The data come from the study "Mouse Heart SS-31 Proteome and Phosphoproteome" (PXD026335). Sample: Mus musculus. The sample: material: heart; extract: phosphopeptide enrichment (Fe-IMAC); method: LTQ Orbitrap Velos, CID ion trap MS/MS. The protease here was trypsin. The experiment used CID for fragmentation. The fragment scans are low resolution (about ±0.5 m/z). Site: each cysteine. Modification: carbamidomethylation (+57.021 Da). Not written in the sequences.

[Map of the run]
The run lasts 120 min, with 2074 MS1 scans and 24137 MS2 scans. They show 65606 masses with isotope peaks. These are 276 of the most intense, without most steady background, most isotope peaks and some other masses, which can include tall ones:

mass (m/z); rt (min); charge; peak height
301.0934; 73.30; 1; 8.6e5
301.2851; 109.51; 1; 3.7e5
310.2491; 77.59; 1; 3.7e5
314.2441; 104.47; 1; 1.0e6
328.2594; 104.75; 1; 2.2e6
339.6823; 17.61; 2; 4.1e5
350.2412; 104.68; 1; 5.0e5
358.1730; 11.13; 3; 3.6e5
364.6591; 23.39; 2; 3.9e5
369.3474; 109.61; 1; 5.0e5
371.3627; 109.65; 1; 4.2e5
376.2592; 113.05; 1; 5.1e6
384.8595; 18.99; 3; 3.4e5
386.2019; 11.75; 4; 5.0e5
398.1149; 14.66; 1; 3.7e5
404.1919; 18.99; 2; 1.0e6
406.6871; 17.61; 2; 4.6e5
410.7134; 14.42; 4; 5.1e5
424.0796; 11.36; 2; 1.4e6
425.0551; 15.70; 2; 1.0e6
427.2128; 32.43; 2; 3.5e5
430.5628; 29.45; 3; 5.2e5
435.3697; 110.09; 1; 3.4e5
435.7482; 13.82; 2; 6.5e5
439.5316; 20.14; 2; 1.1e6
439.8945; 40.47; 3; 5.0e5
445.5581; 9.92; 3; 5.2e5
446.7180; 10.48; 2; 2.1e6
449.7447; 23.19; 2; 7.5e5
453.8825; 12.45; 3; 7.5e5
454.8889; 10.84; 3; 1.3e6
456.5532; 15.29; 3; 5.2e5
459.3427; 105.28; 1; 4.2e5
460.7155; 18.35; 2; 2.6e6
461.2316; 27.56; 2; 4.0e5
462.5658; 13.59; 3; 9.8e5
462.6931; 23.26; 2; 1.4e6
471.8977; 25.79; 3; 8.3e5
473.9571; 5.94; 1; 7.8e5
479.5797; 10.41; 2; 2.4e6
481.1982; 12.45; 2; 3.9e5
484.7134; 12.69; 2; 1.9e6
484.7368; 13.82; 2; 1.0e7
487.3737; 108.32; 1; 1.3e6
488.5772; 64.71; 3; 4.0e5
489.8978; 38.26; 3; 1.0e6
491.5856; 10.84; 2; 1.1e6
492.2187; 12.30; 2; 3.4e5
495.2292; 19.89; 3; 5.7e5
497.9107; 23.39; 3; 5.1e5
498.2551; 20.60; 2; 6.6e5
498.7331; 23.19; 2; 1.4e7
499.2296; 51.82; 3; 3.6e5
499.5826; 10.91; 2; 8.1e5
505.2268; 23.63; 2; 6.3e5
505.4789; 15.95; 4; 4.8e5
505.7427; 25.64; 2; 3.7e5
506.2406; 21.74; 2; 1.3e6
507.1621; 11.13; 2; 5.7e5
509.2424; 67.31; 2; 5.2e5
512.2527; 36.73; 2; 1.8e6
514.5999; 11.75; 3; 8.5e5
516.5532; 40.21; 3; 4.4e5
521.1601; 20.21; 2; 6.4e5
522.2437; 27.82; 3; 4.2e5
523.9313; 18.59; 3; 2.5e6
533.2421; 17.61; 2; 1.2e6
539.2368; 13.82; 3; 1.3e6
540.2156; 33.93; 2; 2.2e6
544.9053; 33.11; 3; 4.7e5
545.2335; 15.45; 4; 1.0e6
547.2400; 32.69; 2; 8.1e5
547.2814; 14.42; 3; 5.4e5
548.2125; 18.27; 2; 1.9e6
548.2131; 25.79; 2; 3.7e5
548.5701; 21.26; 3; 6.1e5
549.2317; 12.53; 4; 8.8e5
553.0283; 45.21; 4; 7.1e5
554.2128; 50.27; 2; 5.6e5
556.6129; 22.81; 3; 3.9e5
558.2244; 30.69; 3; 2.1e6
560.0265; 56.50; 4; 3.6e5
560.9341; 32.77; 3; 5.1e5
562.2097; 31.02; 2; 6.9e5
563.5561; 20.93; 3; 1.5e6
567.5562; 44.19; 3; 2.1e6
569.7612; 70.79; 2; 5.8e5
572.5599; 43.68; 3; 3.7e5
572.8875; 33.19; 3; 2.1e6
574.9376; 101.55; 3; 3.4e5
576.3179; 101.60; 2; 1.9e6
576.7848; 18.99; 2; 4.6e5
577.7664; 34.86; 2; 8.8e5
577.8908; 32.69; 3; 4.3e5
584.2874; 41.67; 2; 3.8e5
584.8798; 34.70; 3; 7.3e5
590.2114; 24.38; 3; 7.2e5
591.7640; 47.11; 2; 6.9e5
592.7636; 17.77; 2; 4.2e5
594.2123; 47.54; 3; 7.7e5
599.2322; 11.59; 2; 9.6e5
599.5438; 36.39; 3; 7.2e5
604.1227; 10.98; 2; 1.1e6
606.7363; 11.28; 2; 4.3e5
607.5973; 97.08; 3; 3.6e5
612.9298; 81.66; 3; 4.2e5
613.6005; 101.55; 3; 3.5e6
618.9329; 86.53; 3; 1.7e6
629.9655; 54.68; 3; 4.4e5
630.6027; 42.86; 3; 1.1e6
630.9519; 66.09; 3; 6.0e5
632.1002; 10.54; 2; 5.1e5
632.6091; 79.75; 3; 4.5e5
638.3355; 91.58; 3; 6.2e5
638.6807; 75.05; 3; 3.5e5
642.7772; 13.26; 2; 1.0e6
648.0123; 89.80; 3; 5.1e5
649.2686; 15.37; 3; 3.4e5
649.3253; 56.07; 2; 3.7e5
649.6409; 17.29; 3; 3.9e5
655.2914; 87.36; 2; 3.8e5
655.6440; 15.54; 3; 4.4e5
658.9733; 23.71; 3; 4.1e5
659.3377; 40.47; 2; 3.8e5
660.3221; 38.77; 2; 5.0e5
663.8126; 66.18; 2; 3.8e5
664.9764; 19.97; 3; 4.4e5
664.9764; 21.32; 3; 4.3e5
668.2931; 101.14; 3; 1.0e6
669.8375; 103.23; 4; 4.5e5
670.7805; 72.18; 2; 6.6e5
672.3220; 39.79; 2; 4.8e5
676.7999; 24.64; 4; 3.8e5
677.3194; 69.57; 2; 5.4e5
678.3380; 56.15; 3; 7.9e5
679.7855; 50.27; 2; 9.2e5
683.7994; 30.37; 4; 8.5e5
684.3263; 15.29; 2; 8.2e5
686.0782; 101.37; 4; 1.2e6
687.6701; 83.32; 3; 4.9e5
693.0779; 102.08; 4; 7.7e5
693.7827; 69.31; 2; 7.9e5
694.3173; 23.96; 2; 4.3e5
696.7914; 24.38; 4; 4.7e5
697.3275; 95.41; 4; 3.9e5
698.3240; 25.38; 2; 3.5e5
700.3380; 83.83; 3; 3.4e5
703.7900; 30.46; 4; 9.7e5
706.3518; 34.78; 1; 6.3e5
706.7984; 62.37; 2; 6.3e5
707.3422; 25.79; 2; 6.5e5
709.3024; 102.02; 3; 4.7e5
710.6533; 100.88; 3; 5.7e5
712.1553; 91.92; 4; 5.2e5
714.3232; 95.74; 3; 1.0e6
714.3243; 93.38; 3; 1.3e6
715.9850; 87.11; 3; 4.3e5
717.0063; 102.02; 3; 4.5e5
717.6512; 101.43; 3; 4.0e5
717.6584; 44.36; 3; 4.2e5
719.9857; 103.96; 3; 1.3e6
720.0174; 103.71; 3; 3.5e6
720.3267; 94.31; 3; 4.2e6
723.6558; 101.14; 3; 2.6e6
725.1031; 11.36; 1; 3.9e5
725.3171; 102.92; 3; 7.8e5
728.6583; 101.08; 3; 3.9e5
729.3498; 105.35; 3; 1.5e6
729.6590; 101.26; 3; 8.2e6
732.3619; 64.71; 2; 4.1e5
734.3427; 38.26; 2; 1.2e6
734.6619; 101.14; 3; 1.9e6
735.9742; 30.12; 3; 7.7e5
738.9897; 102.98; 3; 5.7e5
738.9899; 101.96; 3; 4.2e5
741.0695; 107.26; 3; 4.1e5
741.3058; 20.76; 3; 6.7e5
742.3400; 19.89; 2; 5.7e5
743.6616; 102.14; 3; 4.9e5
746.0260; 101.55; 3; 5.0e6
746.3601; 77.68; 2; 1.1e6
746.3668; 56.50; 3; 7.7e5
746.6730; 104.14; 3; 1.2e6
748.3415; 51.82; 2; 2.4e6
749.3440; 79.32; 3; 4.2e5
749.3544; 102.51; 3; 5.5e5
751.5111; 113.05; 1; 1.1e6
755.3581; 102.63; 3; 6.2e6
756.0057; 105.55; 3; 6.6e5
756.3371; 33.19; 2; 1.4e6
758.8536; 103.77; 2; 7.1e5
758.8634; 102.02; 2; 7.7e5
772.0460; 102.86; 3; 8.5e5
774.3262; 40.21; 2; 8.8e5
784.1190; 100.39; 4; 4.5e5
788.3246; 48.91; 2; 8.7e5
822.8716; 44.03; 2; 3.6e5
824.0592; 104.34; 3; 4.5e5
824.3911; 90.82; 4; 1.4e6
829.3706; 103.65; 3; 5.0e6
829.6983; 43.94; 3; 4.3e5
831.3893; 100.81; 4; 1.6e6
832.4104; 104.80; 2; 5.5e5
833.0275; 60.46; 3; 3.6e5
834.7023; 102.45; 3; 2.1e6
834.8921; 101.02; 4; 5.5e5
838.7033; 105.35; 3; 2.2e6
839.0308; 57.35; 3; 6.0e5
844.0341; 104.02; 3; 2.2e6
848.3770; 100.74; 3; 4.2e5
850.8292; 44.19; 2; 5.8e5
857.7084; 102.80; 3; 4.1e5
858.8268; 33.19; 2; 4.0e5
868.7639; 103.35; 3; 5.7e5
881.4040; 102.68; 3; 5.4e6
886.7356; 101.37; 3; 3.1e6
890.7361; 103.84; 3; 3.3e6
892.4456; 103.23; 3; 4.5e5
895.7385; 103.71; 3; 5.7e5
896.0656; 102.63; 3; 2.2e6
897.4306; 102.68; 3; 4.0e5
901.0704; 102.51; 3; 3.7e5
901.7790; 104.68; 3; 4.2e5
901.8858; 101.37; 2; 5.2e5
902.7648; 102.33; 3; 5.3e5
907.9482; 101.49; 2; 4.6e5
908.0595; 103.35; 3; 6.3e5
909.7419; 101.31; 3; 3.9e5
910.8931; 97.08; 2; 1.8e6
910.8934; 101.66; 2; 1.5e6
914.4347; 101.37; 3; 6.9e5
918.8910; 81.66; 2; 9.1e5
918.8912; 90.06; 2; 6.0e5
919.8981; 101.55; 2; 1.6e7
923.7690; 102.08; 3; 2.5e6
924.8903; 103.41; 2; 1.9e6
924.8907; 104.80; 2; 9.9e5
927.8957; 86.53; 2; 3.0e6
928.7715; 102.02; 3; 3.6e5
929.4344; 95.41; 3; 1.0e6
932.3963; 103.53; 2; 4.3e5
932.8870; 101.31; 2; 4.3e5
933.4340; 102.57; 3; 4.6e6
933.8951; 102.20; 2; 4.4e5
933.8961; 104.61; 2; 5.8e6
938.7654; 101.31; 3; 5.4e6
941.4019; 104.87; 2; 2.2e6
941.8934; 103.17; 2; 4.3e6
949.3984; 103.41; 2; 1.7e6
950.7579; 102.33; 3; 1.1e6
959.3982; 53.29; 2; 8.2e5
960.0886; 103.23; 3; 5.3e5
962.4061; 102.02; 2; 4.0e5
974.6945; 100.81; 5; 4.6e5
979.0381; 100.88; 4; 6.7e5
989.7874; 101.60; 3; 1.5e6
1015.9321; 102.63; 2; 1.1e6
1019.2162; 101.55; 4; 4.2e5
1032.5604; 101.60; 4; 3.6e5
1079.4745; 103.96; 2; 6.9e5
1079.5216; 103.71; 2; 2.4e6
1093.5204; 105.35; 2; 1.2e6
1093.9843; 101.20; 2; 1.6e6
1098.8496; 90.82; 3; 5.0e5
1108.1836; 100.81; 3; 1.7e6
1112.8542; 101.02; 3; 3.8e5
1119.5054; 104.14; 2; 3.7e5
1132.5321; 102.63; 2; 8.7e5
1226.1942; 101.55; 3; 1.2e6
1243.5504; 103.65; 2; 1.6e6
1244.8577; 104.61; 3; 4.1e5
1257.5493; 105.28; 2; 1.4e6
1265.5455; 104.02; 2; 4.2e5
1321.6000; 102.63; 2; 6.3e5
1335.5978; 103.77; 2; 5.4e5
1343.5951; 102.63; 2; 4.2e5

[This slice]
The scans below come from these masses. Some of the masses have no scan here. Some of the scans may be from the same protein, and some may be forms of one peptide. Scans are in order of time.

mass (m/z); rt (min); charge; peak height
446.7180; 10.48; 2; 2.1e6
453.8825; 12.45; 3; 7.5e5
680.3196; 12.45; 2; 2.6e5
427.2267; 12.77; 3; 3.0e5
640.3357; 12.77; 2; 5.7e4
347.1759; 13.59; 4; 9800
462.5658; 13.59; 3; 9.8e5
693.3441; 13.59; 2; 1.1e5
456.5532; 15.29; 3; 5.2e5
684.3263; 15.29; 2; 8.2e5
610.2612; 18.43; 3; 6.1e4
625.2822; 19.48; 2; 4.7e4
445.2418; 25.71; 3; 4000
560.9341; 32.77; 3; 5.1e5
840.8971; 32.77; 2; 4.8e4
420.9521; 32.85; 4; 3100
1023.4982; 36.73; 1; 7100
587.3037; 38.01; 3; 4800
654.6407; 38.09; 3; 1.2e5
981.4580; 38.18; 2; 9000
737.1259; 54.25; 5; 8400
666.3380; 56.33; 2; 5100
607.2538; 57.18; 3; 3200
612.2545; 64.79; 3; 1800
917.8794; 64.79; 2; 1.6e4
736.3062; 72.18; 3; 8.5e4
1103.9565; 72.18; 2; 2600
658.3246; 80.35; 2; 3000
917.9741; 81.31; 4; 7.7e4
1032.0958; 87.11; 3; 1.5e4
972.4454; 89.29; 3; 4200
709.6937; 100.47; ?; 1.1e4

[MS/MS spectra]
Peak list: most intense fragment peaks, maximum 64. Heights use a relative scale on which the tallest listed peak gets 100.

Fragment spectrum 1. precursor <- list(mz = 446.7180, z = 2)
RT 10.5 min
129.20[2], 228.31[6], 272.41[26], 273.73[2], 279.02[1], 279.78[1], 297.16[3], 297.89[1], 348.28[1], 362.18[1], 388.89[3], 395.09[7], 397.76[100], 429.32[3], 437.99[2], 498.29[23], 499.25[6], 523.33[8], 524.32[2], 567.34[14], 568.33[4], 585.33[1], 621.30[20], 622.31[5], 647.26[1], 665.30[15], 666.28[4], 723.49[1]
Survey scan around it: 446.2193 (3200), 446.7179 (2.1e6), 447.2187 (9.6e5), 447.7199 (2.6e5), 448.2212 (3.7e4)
Peaks accounted for: 272.41 [y2], 498.29 [y4], 665.30 [y5], 228.31 [b2], 395.09 [b3], 621.30 [b5], 567.34 [y5-H3PO4], 297.16 [b3-H3PO4], 523.33 [b5-H3PO4], 397.76 [p-H3PO4++], 499.25 [y4 isotope], 524.32 [b5-H3PO4 isotope], 568.33 [y5-H3PO4 isotope], 622.31 [b5 isotope], 666.28 [y5 isotope]
Top hit: VKS[+79.9663]PEPR (0.98)
Protein: Titin (Ttn, A2ASS6)

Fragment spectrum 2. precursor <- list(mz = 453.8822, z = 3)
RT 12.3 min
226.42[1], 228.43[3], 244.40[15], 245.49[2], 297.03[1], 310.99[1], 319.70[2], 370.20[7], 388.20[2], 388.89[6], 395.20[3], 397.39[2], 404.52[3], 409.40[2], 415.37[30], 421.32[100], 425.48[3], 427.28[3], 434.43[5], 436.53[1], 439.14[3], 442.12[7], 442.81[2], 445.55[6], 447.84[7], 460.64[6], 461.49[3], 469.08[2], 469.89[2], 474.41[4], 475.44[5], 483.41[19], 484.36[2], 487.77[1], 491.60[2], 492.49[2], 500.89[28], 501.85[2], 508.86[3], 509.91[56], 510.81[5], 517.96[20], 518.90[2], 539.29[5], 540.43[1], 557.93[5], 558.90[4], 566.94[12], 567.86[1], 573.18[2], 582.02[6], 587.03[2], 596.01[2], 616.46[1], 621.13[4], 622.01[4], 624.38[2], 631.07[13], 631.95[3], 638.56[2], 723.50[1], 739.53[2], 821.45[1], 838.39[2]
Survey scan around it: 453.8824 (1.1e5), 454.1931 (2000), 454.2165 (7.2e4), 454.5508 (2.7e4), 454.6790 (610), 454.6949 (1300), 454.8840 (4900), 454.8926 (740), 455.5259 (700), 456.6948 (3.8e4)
Peaks accounted for: 244.40 [y2], 539.29 [y4], 370.20 [y6++], 483.41 [y8++], 566.94 [y9++], 631.07 [y10++], 395.20 [b3], 434.43 [y8-H3PO4++], 517.96 [y9-H3PO4++], 582.02 [y10-H3PO4++], 624.38 [b6-H3PO4], 509.91 [b9-H3PO4++], 421.32 [p-H3PO4+++]
Top hit: VKS[+79.9663]PETVKS[+79.9663]PK (0.99)
Protein: Titin (Ttn, A2ASS6)

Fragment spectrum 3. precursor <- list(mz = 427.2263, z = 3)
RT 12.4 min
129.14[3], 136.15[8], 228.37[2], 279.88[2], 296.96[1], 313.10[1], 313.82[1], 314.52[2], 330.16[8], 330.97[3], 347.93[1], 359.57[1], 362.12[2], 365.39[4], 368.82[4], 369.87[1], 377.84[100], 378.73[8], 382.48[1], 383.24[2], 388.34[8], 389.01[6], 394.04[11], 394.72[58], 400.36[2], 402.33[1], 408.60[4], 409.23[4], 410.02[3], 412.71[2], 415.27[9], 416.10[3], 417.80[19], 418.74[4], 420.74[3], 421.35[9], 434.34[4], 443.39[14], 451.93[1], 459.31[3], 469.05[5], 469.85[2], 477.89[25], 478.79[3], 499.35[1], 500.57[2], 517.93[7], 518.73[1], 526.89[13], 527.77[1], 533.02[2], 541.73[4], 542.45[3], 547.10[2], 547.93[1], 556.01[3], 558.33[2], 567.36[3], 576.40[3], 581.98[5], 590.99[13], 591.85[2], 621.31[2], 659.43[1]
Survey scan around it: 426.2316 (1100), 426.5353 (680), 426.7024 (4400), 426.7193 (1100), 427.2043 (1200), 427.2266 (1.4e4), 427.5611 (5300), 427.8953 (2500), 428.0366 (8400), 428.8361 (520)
Relative to scan 2, the neutral mass is about 79.97 Da lighter. Moved by the same mass, divided by the ion's charge: that scan's y4 to 459.31, y8++ to 443.39, y9++ to 526.89, y10++ to 590.99.
Peaks accounted for: 459.31 [y4], 443.39 [y8++], 526.89 [y9++], 590.99 [y10++], 567.36 [b10++], 129.14 [y1-H2O], 477.89 [y9-H3PO4++], 394.72 [p-H3PO4+++], 421.35 [p-H2O+++]
Top hit: VKS[+79.9663]PETVKSPK (0.99)
Protein: Titin (Ttn, A2ASS6)

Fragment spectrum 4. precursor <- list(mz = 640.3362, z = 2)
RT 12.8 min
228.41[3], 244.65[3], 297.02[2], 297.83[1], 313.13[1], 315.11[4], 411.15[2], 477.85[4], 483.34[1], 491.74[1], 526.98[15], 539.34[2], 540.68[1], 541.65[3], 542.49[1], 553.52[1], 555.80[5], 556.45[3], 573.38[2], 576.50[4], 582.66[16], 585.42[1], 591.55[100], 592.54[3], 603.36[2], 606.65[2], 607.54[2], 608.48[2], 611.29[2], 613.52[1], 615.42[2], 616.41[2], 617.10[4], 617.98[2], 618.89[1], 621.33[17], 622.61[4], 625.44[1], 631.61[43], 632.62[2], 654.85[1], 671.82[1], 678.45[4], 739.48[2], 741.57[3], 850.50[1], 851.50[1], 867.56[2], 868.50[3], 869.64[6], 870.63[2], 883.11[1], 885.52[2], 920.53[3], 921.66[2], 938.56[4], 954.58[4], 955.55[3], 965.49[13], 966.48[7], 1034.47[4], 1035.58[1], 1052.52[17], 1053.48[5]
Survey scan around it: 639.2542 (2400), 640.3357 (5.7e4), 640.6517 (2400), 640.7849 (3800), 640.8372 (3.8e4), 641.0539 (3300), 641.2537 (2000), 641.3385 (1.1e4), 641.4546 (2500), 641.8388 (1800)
Peaks accounted for: 411.15 [y3], 868.50 [y7], 965.49 [y8], 1052.52 [y9], 526.98 [y9++], 228.41 [b2], 315.11 [b3], 741.57 [b7], 869.64 [b8], 621.33 [y5-NH3], 867.56 [y8-H3PO4], 954.58 [y9-H3PO4], 1034.47 [y9-H2O], 477.85 [y9-H3PO4++], 938.56 [b9-H3PO4], 591.55 [p-H3PO4++], 631.61 [p-H2O++], 870.63 [b8 isotope], 955.55 [y9-H3PO4 isotope], 966.48 [y8 isotope], 1053.48 [y9 isotope]
Top hit: VKSPETVKS[+79.9663]PK (0.99)
Protein: Titin (Ttn, A2ASS6)

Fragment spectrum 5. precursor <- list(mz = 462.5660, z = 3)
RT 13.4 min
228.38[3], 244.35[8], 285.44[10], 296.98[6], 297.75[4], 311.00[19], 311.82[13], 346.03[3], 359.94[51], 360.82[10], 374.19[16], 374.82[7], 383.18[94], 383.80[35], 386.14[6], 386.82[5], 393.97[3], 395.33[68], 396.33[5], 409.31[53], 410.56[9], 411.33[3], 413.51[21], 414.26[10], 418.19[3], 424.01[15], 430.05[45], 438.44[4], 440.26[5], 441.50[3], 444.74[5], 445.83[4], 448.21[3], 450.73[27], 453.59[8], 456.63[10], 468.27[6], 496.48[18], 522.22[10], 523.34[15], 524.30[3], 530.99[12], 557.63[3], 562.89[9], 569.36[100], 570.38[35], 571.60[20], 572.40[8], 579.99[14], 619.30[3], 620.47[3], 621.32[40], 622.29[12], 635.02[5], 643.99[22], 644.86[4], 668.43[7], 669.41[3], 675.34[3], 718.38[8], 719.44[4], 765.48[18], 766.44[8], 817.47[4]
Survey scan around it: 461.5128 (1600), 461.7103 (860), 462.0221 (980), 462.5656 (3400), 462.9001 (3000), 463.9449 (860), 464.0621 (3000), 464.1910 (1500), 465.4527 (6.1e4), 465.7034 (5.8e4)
Peaks accounted for: 244.35 [y2], 468.27 [y4], 569.36 [y5], 285.44 [y5++], 668.43 [y6], 765.48 [y7], 383.18 [y7++], 496.48 [y9++], 579.99 [y10++], 643.99 [y11++], 228.38 [b2], 395.33 [b3], 621.32 [b5], 718.38 [b6], 359.94 [b6++], 817.47 [b7], 409.31 [b7++], 530.99 [y10-H3PO4++], 450.73 [b8-H2O++], 562.89 [b10-H2O++], 311.00 [b6-H3PO4++ or b5++], 430.05 [p-H3PO4+++], 456.63 [p-H2O+++], 396.33 [b3 isotope], 570.38 [y5 isotope], 622.29 [b5 isotope], 669.41 [y6 isotope], 766.44 [y7 isotope]
Top hit: VKS[+79.9663]PEPVTSHPK (0.99)
Protein: Titin (Ttn, A2ASS6)

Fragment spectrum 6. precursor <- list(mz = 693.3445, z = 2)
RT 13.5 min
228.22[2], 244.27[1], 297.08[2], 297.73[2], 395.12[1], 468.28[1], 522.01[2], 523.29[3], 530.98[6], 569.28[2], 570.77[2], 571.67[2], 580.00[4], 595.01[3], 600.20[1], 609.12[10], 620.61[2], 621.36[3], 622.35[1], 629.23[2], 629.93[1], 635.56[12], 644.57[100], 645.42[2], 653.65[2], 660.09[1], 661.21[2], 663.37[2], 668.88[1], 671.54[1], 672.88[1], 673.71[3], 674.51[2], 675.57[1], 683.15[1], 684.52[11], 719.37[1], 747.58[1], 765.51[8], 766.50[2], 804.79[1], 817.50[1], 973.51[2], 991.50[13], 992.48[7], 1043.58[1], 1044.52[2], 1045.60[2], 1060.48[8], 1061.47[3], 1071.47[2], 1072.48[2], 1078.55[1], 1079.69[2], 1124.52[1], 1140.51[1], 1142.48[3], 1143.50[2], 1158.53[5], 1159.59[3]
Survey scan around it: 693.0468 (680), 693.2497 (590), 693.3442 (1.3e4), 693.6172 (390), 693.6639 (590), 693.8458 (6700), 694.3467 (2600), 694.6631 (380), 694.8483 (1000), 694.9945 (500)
The same neutral mass as scan 5, at another charge and at about the same time. The peaks in common include that scan's b5, y7 and y10++.
Peaks accounted for: 765.51 [y7], 991.50 [y9], 1158.53 [y10], 580.00 [y10++], 621.36 [b5], 1142.48 [b10], 973.51 [y9-H2O], 1060.48 [y10-H3PO4], 530.98 [y10-H3PO4++], 595.01 [y11-H3PO4++], 523.29 [b5-H3PO4], 719.37 [b7-H3PO4], 1044.52 [b10-H3PO4], 644.57 [p-H3PO4++], 684.52 [p-H2O++], 622.35 [b5 isotope], 766.50 [y7 isotope], 992.48 [y9 isotope], 1045.60 [b10-H3PO4 isotope], 1061.47 [y10-H3PO4 isotope], 1143.50 [b10 isotope], 1159.59 [y10 isotope]
Top hit: VKS[+79.9663]PEPVTSHPK (0.99)
Protein: Titin (Ttn, A2ASS6)

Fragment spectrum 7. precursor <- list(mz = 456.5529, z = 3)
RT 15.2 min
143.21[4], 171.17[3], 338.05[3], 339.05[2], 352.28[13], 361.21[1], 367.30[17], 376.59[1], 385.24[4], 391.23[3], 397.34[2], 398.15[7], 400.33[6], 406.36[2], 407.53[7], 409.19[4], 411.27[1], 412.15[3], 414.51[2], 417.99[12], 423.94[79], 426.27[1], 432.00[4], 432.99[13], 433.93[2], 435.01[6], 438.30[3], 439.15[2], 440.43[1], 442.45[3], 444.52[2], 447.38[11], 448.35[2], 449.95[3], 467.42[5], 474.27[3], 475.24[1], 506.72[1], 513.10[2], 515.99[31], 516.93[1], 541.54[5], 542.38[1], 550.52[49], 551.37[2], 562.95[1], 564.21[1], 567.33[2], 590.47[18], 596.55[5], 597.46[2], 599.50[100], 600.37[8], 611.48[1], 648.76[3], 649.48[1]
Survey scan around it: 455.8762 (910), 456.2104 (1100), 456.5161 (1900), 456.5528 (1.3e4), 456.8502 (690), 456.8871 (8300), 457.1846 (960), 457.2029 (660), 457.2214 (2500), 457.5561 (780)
Peaks accounted for: 474.27 [y4], 352.28 [y6++], 467.42 [y8++], 515.99 [y9++], 599.50 [y10++], 648.76 [y11++], 432.99 [y11+++], 171.17 [b2], 338.05 [b3], 550.52 [y10-H3PO4++], 590.47 [y10-H2O++], 367.30 [y10-H3PO4+++], 438.30 [b5-H3PO4], 567.33 [b6-H3PO4], 447.38 [b9-H3PO4++], 143.21 [a2], 423.94 [p-H3PO4+++], 475.24 [y4 isotope]
Top hit: AVS[+79.9663]PTETKPTEK (0.95)
Protein: Titin (Ttn, A2ASS6)

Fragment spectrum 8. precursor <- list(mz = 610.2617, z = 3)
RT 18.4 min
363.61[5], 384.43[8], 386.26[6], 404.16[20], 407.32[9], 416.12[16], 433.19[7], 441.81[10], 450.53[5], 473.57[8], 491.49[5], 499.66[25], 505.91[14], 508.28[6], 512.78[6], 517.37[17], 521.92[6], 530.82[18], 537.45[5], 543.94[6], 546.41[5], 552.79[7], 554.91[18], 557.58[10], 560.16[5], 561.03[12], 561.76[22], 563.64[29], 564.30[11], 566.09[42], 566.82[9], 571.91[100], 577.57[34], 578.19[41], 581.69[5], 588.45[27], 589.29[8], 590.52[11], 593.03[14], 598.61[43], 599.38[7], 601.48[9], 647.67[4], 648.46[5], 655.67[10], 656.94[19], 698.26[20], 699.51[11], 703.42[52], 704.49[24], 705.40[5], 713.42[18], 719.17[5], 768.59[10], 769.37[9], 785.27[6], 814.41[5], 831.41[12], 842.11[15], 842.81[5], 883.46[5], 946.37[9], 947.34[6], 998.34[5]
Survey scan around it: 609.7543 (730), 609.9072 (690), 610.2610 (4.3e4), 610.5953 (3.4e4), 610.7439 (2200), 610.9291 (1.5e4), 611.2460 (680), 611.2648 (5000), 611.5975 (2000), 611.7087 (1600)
Peaks accounted for: 404.16 [y3], 517.37 [y4], 588.45 [y5], 703.42 [y6], 831.41 [y7], 946.37 [y8], 530.82 [y9++], 566.09 [y10++], 698.26 [b6], 883.46 [b8], 998.34 [b9], 499.66 [b9++], 563.64 [b10++], 656.94 [b12++], 713.42 [b13++], 842.11 [b15++], 386.26 [y3-H2O], 814.41 [y7-NH3], 554.91 [b10-H2O++], 577.57 [p-H3PO4+++], 589.29 [y5 isotope], 704.49 [y6 isotope], 947.34 [y8 isotope]
Top hit: SSS[+79.9663]RAEANDQDAIQEK (0.40); alternatively SS[+79.9663]SRAEANDQDAIQEK (0.40); alternatively S[+79.9663]SSRAEANDQDAIQEK (0.20)
Too few site-determining ions to place the modification firmly.
Protein: Myotilin (Myot, Q9JIF9)

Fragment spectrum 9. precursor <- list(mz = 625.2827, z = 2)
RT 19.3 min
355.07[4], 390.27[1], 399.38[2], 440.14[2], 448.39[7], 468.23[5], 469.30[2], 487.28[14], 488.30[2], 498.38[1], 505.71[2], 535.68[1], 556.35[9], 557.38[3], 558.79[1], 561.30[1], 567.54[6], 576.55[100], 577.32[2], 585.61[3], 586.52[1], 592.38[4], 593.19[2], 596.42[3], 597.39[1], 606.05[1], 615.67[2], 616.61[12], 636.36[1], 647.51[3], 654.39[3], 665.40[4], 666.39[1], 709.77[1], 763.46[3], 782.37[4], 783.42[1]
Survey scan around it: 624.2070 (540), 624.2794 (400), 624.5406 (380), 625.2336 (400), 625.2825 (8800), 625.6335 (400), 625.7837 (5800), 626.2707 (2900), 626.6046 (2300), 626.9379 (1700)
Peaks accounted for: 487.28 [y4], 654.39 [y5], 782.37 [y6], 448.39 [y7++], 355.07 [b3], 468.23 [b4], 596.42 [b5], 763.46 [b6], 556.35 [y5-H3PO4], 399.38 [y7-H3PO4++], 665.40 [b6-H3PO4], 440.14 [a4], 576.55 [p-H3PO4++], 616.61 [p-H2O++], 488.30 [y4 isotope], 557.38 [y5-H3PO4 isotope], 597.39 [b5 isotope], 666.39 [b6-H3PO4 isotope], 783.42 [y6 isotope]
Top hit: [-17.0265]-QQDLKS[+79.9663]PSQR (0.98)
Protein: Catenin alpha-3 (Ctnna3, Q65CL1)

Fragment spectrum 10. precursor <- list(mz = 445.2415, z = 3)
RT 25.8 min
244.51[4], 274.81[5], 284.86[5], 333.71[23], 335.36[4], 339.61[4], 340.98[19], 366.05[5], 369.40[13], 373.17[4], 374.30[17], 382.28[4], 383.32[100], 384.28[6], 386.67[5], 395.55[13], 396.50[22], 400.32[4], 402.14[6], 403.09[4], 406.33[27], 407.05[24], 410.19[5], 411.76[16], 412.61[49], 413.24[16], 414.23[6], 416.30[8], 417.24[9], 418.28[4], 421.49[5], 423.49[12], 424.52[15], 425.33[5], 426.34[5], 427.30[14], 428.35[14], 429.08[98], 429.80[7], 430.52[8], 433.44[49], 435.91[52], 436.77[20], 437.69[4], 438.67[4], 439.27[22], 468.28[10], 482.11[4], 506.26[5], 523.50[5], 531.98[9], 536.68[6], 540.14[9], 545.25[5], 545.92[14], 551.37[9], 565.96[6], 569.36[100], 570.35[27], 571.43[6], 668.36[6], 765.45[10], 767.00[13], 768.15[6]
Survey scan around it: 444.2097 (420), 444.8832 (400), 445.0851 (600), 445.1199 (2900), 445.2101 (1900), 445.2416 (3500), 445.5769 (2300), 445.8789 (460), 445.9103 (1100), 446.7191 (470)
Against scan 5, this peptide measures about 51.97 Da lighter. Shared peaks include that scan's y4 and y6. Moved by the same mass, divided by the ion's charge: that scan's b6++ to 333.71.
Peaks accounted for: 468.28 [y4], 668.36 [y6], 540.14 [y10++], 333.71 [b6++], 433.44 [b8++], 545.92 [b10++], 374.30 [b7-H2O++ or y7-H2O++], 383.32 [y7++ or b7++], 551.37 [b5-H2O or y5-H2O], 569.36 [y5 or b5], 765.45 [y7 or b7]
Top hit: [+27.9949]-VKSPEPVTSHPK (0.80)
Protein: Titin (Ttn, A2ASS6), if the peptide is right

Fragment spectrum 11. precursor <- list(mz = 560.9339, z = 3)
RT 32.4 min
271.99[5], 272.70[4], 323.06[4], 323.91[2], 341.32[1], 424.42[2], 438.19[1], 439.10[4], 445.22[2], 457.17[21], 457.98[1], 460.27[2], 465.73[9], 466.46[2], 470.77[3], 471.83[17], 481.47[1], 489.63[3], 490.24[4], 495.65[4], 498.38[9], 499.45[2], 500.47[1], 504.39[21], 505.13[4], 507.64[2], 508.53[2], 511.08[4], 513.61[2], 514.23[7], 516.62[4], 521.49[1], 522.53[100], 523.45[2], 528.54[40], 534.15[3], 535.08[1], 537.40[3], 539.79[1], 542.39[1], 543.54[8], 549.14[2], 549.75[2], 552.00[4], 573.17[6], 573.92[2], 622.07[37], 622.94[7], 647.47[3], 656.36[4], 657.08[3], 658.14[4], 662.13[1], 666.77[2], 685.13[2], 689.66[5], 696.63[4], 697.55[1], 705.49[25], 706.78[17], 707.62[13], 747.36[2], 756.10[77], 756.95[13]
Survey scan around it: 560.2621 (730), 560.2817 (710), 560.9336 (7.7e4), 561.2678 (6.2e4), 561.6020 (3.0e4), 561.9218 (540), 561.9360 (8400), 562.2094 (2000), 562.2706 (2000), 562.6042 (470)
Peaks accounted for: 622.07 [y10++], 756.10 [y12++], 504.39 [y12+++], 439.10 [b4], 706.78 [y12-H3PO4++], 471.83 [y12-H3PO4+++], 498.38 [y4 or y12-H2O+++], 705.49 [y11++ or b12++], 528.54 [p-H3PO4+++]
Top hit: AVTS[+79.9663]PPRVKS[+79.9663]PEPR (0.95)
Protein: Titin (Ttn, A2ASS6)

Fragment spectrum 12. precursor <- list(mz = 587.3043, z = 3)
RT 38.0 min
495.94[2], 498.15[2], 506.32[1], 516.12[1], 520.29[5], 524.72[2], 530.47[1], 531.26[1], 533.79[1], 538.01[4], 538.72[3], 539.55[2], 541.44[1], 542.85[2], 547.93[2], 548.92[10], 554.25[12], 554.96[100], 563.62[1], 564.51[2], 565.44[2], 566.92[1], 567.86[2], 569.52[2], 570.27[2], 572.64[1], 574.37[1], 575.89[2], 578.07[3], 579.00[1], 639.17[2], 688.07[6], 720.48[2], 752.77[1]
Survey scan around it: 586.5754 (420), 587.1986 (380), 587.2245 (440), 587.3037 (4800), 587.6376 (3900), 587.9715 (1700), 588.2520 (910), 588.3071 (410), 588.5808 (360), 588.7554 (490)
Peaks accounted for: 688.07 [y11++], 554.96 [p-H3PO4+++]
Top hit: LGSQPIRAS[+79.9663]NPDLRR (0.35); alternatively LGS[+79.9663]QPIRASNPDLRR (0.10)
Too few site-determining ions to place the modification firmly.
Protein: Traf2 and NCK-interacting protein kinase (Tnik, P83510), if the peptide is right

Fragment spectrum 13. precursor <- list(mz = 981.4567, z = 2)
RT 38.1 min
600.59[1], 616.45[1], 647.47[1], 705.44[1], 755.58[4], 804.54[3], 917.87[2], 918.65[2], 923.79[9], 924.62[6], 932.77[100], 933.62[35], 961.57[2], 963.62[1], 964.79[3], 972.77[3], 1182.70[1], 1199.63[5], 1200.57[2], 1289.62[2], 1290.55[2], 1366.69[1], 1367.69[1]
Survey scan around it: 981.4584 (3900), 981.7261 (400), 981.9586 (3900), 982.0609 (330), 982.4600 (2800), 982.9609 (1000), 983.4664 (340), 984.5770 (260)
Peaks accounted for: 616.45 [y6], 1199.63 [y11], 804.54 [y14++], 755.58 [y14-H3PO4++], 932.77 [p-H3PO4++], 972.77 [p-H2O++], 1200.57 [y11 isotope]
Top hit: [-17.0265]-QQDLKS[+79.9663]PSQRDEIAGAR (0.90)
Protein: Catenin alpha-3 (Ctnna3, Q65CL1)

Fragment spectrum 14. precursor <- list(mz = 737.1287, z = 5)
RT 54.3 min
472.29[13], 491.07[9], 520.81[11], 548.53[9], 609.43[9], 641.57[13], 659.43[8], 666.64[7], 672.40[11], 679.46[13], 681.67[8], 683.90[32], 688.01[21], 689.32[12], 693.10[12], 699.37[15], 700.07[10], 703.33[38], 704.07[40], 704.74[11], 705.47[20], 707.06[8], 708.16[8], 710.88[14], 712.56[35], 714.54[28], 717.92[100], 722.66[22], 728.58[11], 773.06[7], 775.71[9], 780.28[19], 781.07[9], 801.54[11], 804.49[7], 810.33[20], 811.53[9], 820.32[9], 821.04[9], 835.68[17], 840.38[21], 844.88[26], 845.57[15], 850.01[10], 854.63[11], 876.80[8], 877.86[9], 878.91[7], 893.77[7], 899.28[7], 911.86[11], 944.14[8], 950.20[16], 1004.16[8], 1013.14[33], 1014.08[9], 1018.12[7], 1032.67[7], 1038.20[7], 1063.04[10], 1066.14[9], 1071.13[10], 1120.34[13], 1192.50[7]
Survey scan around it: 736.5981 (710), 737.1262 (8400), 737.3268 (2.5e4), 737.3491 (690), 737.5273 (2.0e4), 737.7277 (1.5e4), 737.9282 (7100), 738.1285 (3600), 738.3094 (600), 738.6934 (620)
Peaks accounted for: 472.29 [y4], 609.43 [y5], 548.53 [y9++], 641.57 [y10++], 1013.14 [b18++], 899.28 [b17-H3PO4++], 1038.20 [b27-H3PO4+++], 717.92 [p-H3PO4^5]
Top hit: IGHHSTSDDS[+79.9663]SAYRSVDEVNYWDKQDHPISR (0.25); alternatively IGHHSTSDDSS[+79.9663]AYRSVDEVNYWDKQDHPISR (0.20); alternatively IGHHSTSDDSSAYRS[+79.9663]VDEVNYWDKQDHPISR (0.20); alternatively IGHHS[+79.9663]TSDDSSAYRSVDEVNYWDKQDHPISR (0.10)
Too few site-determining ions to place the modification firmly.
Protein: 2-oxoisovalerate dehydrogenase subunit alpha, mitochondrial (Bckdha, P50136), if the peptide is right

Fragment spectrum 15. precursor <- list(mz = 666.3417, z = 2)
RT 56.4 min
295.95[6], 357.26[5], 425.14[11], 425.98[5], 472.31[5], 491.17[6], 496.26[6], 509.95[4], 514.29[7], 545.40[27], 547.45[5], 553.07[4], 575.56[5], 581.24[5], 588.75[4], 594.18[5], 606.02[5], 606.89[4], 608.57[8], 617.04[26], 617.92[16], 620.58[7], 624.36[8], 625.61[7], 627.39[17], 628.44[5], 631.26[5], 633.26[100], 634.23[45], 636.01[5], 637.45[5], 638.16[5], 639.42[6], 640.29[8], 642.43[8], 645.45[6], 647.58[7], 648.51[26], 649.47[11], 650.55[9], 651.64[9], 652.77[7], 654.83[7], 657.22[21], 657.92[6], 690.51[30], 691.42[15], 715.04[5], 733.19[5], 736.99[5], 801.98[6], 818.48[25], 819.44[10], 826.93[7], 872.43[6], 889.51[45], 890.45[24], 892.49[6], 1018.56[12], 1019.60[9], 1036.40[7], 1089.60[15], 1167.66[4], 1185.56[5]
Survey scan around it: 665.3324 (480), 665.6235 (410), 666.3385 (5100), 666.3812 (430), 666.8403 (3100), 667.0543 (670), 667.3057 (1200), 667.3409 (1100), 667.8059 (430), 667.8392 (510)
Peaks accounted for: 690.51 [y6], 818.48 [y7], 889.51 [y8], 1018.56 [y9], 509.95 [y9++], 1089.60 [y10], 545.40 [y10++], 514.29 [b5], 642.43 [b6], 872.43 [b8], 1185.56 [b11], 425.14 [b4-H2O], 496.26 [b5-H2O], 624.36 [b6-H2O], 1167.66 [b11-H2O], 657.22 [p-H2O++], 691.42 [y6 isotope], 819.44 [y7 isotope], 890.45 [y8 isotope], 1019.60 [y9 isotope]
Top hit: ELAEAQDDSILK (0.98)
Protein: ATP synthase F(0) complex subunit e, mitochondrial (Atp5me, Q06185)

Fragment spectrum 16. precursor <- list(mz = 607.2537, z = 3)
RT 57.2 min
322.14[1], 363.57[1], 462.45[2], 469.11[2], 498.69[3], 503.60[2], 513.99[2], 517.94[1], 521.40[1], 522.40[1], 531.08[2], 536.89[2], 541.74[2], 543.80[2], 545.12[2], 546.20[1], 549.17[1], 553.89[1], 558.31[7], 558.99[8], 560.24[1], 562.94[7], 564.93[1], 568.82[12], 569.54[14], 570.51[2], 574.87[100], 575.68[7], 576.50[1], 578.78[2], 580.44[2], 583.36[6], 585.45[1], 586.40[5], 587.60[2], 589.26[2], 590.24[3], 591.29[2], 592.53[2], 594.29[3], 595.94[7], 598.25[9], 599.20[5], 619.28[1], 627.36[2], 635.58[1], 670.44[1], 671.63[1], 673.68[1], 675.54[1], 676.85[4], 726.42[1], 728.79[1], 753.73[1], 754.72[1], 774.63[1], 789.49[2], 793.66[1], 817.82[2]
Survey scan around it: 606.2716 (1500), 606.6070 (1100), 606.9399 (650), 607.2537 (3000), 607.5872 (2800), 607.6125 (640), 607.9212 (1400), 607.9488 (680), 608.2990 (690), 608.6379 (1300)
Peaks accounted for: 469.11 [y3], 598.25 [y4], 583.36 [b5], 498.69 [b9-H3PO4++], 562.94 [b10-H3PO4++], 574.87 [p-H3PO4+++]
Top hit: ANM[+15.9949]HISES[+79.9663]QQEFFR (0.85); alternatively ANM[+15.9949]HIS[+79.9663]ESQQEFFR (0.10)
Too few site-determining ions to place the modification firmly.
Protein: Uncharacterized protein C1orf21 homolog (Q8K207)

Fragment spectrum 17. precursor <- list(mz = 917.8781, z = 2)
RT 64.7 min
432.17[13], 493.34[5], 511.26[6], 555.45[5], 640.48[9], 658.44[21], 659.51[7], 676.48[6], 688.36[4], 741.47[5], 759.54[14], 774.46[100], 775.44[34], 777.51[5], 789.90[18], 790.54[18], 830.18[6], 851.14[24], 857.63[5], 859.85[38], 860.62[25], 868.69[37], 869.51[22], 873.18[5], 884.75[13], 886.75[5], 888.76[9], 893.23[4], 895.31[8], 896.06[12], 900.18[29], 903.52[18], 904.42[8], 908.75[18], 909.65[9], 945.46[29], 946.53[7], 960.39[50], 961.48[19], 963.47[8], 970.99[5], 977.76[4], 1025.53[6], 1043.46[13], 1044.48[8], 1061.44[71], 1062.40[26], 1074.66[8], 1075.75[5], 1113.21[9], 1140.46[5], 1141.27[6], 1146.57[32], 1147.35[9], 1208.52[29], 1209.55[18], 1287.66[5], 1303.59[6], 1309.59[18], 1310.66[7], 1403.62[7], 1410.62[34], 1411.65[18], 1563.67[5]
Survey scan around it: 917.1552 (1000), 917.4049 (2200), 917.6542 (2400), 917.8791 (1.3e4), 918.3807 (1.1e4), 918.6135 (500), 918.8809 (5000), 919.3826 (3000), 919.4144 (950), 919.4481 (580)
Peaks accounted for: 432.17 [y3], 903.52 [y7], 960.39 [y8], 1061.44 [y9], 1208.52 [y10], 1309.59 [y11], 1410.62 [y12], 1403.62 [b13], 1563.67 [b14], 789.90 [y14-H3PO4++], 676.48 [b7-H3PO4], 777.51 [b8-H3PO4], 963.47 [b10-H3PO4], 1140.46 [b11-H2O], 774.46 [y6 or b7], 1043.46 [b10-H2O or y9-H2O], 868.69 [p-H3PO4++], 908.75 [p-H2O++], 961.48 [y8 isotope], 1062.40 [y9 isotope], 1209.55 [y10 isotope], 1310.66 [y11 isotope], 1411.65 [y12 isotope]
Top hit: ASS[+79.9663]VTTFTGEPNMCPR (0.65); alternatively AS[+79.9663]SVTTFTGEPNMCPR (0.30)
Too few site-determining ions to place the modification firmly.
Protein: Cysteine-rich protein 2 (Crip2, Q9DCT8)

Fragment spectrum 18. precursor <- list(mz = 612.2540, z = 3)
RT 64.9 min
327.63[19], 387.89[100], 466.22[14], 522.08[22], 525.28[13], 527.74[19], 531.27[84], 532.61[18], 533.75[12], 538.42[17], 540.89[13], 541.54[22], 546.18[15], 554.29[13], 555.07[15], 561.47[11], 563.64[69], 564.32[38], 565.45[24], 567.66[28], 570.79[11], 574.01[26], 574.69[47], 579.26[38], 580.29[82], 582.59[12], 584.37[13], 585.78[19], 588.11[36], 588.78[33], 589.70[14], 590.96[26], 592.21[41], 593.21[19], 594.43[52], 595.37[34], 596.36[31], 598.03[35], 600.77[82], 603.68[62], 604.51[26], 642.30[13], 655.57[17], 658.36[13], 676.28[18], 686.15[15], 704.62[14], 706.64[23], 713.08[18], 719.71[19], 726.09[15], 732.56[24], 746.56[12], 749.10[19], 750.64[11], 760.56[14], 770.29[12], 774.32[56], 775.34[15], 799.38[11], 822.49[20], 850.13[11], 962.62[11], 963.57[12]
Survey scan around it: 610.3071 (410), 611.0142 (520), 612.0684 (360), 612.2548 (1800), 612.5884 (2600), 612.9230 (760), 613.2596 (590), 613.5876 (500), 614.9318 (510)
Peaks accounted for: 655.57 [y11++], 676.28 [b7-H3PO4], 588.11 [b12-H3PO4++], 387.89 [y6++ or b7++], 531.27 [y9++ or b10++], 774.32 [y6 or b7]
Top hit: ASS[+79.9663]VTTFTGEPNMCPR (0.30); alternatively AS[+79.9663]SVTTFTGEPNMCPR (0.25); alternatively ASSVT[+79.9663]TFTGEPNMCPR (0.15); alternatively ASSVTTFT[+79.9663]GEPNMCPR (0.10)
Too few site-determining ions to place the modification firmly.
Protein: Cysteine-rich protein 2 (Crip2, Q9DCT8)

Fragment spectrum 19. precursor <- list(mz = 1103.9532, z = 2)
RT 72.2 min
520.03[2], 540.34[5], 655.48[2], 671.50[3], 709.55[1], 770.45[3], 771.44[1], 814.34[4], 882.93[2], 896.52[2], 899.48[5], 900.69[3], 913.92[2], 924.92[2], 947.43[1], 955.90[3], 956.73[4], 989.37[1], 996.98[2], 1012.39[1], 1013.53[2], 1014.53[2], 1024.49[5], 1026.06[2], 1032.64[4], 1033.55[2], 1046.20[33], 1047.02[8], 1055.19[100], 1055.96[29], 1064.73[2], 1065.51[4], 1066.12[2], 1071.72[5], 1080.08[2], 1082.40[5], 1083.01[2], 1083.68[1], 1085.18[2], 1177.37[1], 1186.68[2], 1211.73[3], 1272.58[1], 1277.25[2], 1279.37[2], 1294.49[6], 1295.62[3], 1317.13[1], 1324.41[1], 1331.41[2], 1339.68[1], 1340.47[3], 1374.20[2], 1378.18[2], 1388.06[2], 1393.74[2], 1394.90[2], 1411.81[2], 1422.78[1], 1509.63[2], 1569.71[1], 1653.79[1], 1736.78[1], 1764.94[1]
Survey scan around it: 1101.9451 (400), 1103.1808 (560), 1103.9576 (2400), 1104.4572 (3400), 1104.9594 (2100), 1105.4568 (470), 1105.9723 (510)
Peaks accounted for: 540.34 [y4], 770.45 [y6], 899.48 [y7], 1294.49 [y10], 814.34 [b7], 955.90 [y16-H3PO4++], 1339.68 [b12-H3PO4], 1569.71 [b14-H3PO4], 671.50 [a6], 1055.19 [p-H3PO4++], 771.44 [y6 isotope]
Top hit: TPEELEDVS[+79.9663]DLEDDHEVR (0.98)
Protein: Catenin alpha-3 (Ctnna3, Q65CL1)

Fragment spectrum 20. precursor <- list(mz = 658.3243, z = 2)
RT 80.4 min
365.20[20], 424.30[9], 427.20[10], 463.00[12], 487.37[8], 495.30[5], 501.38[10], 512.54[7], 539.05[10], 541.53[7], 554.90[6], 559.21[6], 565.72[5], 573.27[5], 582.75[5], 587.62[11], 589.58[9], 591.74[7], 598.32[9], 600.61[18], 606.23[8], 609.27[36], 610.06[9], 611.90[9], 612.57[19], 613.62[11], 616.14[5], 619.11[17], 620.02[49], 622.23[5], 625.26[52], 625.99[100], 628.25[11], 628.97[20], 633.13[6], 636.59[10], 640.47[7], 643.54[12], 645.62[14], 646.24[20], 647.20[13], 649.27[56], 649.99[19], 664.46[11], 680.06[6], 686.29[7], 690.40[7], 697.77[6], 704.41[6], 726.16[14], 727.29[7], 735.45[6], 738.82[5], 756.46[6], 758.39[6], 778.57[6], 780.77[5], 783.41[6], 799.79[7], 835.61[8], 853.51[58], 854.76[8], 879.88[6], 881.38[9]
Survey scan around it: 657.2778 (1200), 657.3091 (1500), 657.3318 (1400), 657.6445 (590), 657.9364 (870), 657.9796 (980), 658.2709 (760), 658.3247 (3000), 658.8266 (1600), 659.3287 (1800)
Peaks accounted for: no ion series assigned
Top hit: no peptide assigned

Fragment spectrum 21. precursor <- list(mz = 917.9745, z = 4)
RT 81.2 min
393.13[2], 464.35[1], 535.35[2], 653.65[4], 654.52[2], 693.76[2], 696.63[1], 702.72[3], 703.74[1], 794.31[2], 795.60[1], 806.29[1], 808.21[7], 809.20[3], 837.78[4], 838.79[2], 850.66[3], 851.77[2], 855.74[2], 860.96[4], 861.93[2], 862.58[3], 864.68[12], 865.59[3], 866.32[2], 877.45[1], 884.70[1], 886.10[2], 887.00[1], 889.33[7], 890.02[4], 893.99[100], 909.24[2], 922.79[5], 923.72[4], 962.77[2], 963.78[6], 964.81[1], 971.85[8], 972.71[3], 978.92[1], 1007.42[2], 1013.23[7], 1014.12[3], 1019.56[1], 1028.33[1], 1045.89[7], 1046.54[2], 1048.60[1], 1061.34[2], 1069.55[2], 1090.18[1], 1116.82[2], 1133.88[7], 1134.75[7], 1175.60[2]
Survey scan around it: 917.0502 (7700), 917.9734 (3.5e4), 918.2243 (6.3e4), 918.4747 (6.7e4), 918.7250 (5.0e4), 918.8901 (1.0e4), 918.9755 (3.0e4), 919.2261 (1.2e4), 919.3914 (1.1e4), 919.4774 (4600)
Peaks accounted for: 971.85 [y17++], 864.68 [b17++], 1175.60 [y10-H2O]
Top hit: [-17.0265]-QLPAAAPDKTEVTGDHIPTPQDLPQRKPSLVAS[+79.9663]K (0.40); alternatively [-17.0265]-QLPAAAPDKTEVTGDHIPTPQDLPQRKPS[+79.9663]LVASK (0.35); alternatively [-17.0265]-QLPAAAPDKTEVTGDHIPT[+79.9663]PQDLPQRKPSLVASK (0.10)
Too few site-determining ions to place the modification firmly.
Protein: cAMP-regulated phosphoprotein 19 (Arpp19, P56212)

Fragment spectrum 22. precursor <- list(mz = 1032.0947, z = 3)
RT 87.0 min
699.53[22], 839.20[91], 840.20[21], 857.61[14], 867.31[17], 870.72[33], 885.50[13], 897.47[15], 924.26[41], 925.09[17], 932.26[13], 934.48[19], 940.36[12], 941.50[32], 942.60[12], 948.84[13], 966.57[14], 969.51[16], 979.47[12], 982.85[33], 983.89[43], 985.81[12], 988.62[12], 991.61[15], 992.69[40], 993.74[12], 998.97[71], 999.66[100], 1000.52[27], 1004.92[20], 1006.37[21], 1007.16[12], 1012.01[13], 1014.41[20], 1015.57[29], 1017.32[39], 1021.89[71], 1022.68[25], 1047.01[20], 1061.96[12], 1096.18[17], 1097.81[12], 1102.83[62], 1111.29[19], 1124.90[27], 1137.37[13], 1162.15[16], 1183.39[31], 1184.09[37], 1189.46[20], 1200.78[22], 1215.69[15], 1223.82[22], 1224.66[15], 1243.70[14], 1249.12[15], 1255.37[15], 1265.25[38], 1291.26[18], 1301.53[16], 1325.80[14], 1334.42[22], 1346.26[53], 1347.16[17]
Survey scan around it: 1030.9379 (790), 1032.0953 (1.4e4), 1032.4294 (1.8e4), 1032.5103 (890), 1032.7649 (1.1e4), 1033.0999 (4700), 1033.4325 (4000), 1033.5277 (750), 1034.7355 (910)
Peaks accounted for: no ion series assigned
Top hit: none found

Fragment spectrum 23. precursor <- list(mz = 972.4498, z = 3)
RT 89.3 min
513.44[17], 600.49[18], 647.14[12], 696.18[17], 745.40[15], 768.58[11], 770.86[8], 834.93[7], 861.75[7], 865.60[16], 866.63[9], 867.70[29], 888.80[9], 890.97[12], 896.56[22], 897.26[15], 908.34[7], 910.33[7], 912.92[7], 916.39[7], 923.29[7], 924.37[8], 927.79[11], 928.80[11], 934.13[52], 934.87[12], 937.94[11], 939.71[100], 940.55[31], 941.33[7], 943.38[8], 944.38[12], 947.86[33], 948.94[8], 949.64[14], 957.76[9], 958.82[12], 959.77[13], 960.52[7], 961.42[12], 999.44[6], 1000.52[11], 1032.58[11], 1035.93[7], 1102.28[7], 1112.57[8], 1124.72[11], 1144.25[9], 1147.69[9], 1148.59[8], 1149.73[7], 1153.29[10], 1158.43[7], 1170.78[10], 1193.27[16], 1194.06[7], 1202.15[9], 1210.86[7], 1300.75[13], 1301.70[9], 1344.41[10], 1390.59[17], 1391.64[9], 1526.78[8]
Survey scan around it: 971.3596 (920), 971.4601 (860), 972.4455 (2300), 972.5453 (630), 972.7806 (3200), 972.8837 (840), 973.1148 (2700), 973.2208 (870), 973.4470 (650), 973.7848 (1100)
Peaks accounted for: 513.44 [y4], 600.49 [y5], 768.58 [y7], 865.60 [y8], 1032.58 [y9], 1147.69 [y10], 1390.59 [y12], 745.40 [y13++], 1170.78 [y22++], 1300.75 [y24++], 1344.41 [y25++], 1124.72 [b10], 647.14 [y12-H3PO4++], 1153.29 [b23-H3PO4++], 1193.27 [b23-H2O++], 896.56 [y17++ or y25+++], 939.71 [p-H3PO4+++], 866.63 [y8 isotope], 1148.59 [y10 isotope], 1391.64 [y12 isotope]
Top hit: EVSPYFKN[+0.9840]SAGGTSVGWDS[+79.9663]PPASPLQR (0.85)
Protein: Alpha-1-syntrophin (Snta1, Q61234)

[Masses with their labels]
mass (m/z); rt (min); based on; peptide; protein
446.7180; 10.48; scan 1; VKS[+79.9663]PEPR; Ttn
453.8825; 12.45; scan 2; VKS[+79.9663]PETVKS[+79.9663]PK; Ttn
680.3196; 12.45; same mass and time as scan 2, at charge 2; VKS[+79.9663]PETVKS[+79.9663]PK; Ttn
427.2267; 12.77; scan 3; VKS[+79.9663]PETVKSPK; Ttn
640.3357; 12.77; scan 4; VKSPETVKS[+79.9663]PK; Ttn
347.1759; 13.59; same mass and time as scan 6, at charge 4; VKS[+79.9663]PEPVTSHPK; Ttn
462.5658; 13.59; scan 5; VKS[+79.9663]PEPVTSHPK; Ttn
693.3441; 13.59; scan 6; VKS[+79.9663]PEPVTSHPK; Ttn
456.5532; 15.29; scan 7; AVS[+79.9663]PTETKPTEK; Ttn
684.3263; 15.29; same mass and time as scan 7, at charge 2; AVS[+79.9663]PTETKPTEK; Ttn
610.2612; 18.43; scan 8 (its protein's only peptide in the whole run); SSS[+79.9663]RAEANDQDAIQEK (site uncertain); Myot (rests on one peptide)
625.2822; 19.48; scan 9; [-17.0265]-QQDLKS[+79.9663]PSQR; Ctnna3
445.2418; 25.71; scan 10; [+27.9949]-VKSPEPVTSHPK (uncertain); Ttn, if the peptide is right
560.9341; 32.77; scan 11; AVTS[+79.9663]PPRVKS[+79.9663]PEPR; Ttn
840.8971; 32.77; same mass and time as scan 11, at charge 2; AVTS[+79.9663]PPRVKS[+79.9663]PEPR; Ttn
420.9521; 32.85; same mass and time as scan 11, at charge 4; AVTS[+79.9663]PPRVKS[+79.9663]PEPR; Ttn
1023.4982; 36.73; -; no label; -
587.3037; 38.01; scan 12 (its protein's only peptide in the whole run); LGSQPIRAS[+79.9663]NPDLRR (only a guess); Tnik, if the peptide is right (rests on one peptide)
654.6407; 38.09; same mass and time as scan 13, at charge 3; [-17.0265]-QQDLKS[+79.9663]PSQRDEIAGAR; Ctnna3
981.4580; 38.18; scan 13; [-17.0265]-QQDLKS[+79.9663]PSQRDEIAGAR; Ctnna3
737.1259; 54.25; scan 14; IGHHSTSDDS[+79.9663]SAYRSVDEVNYWDKQDHPISR (only a guess); Bckdha, if the peptide is right
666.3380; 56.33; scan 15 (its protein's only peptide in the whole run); ELAEAQDDSILK; Atp5me (rests on one peptide)
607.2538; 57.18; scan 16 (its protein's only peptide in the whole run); ANM[+15.9949]HISES[+79.9663]QQEFFR (site uncertain); Uncharacterized protein C1orf21 homolog (Q8K207) (rests on one peptide)
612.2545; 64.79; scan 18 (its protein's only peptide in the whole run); ASS[+79.9663]VTTFTGEPNMCPR (site uncertain); Crip2 (rests on one peptide)
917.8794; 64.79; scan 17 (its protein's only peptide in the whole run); ASS[+79.9663]VTTFTGEPNMCPR (site uncertain); Crip2 (rests on one peptide)
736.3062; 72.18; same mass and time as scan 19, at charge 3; TPEELEDVS[+79.9663]DLEDDHEVR; Ctnna3
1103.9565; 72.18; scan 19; TPEELEDVS[+79.9663]DLEDDHEVR; Ctnna3
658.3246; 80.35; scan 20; no label; -
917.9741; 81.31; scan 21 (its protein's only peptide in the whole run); [-17.0265]-QLPAAAPDKTEVTGDHIPTPQDLPQRKPSLVAS[+79.9663]K (site uncertain); Arpp19 (rests on one peptide)
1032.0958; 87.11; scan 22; no label; -
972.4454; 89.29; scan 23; EVSPYFKN[+0.9840]SAGGTSVGWDS[+79.9663]PPASPLQR; Snta1
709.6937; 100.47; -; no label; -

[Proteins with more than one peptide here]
- Scans 1, 2, 3, 4, 5, 6, 7 and 11: 5 peptides of Titin (Ttn, A2ASS6). These scans cover residues 34448-34472 and 34474-34497 of its 35213 residues. Scan 10 may belong here too.
- Scans 9, 13 and 19: 3 peptides of Catenin alpha-3 (Ctnna3, Q65CL1). These scans cover residues 192-208 and 629-646 of its 895 residues.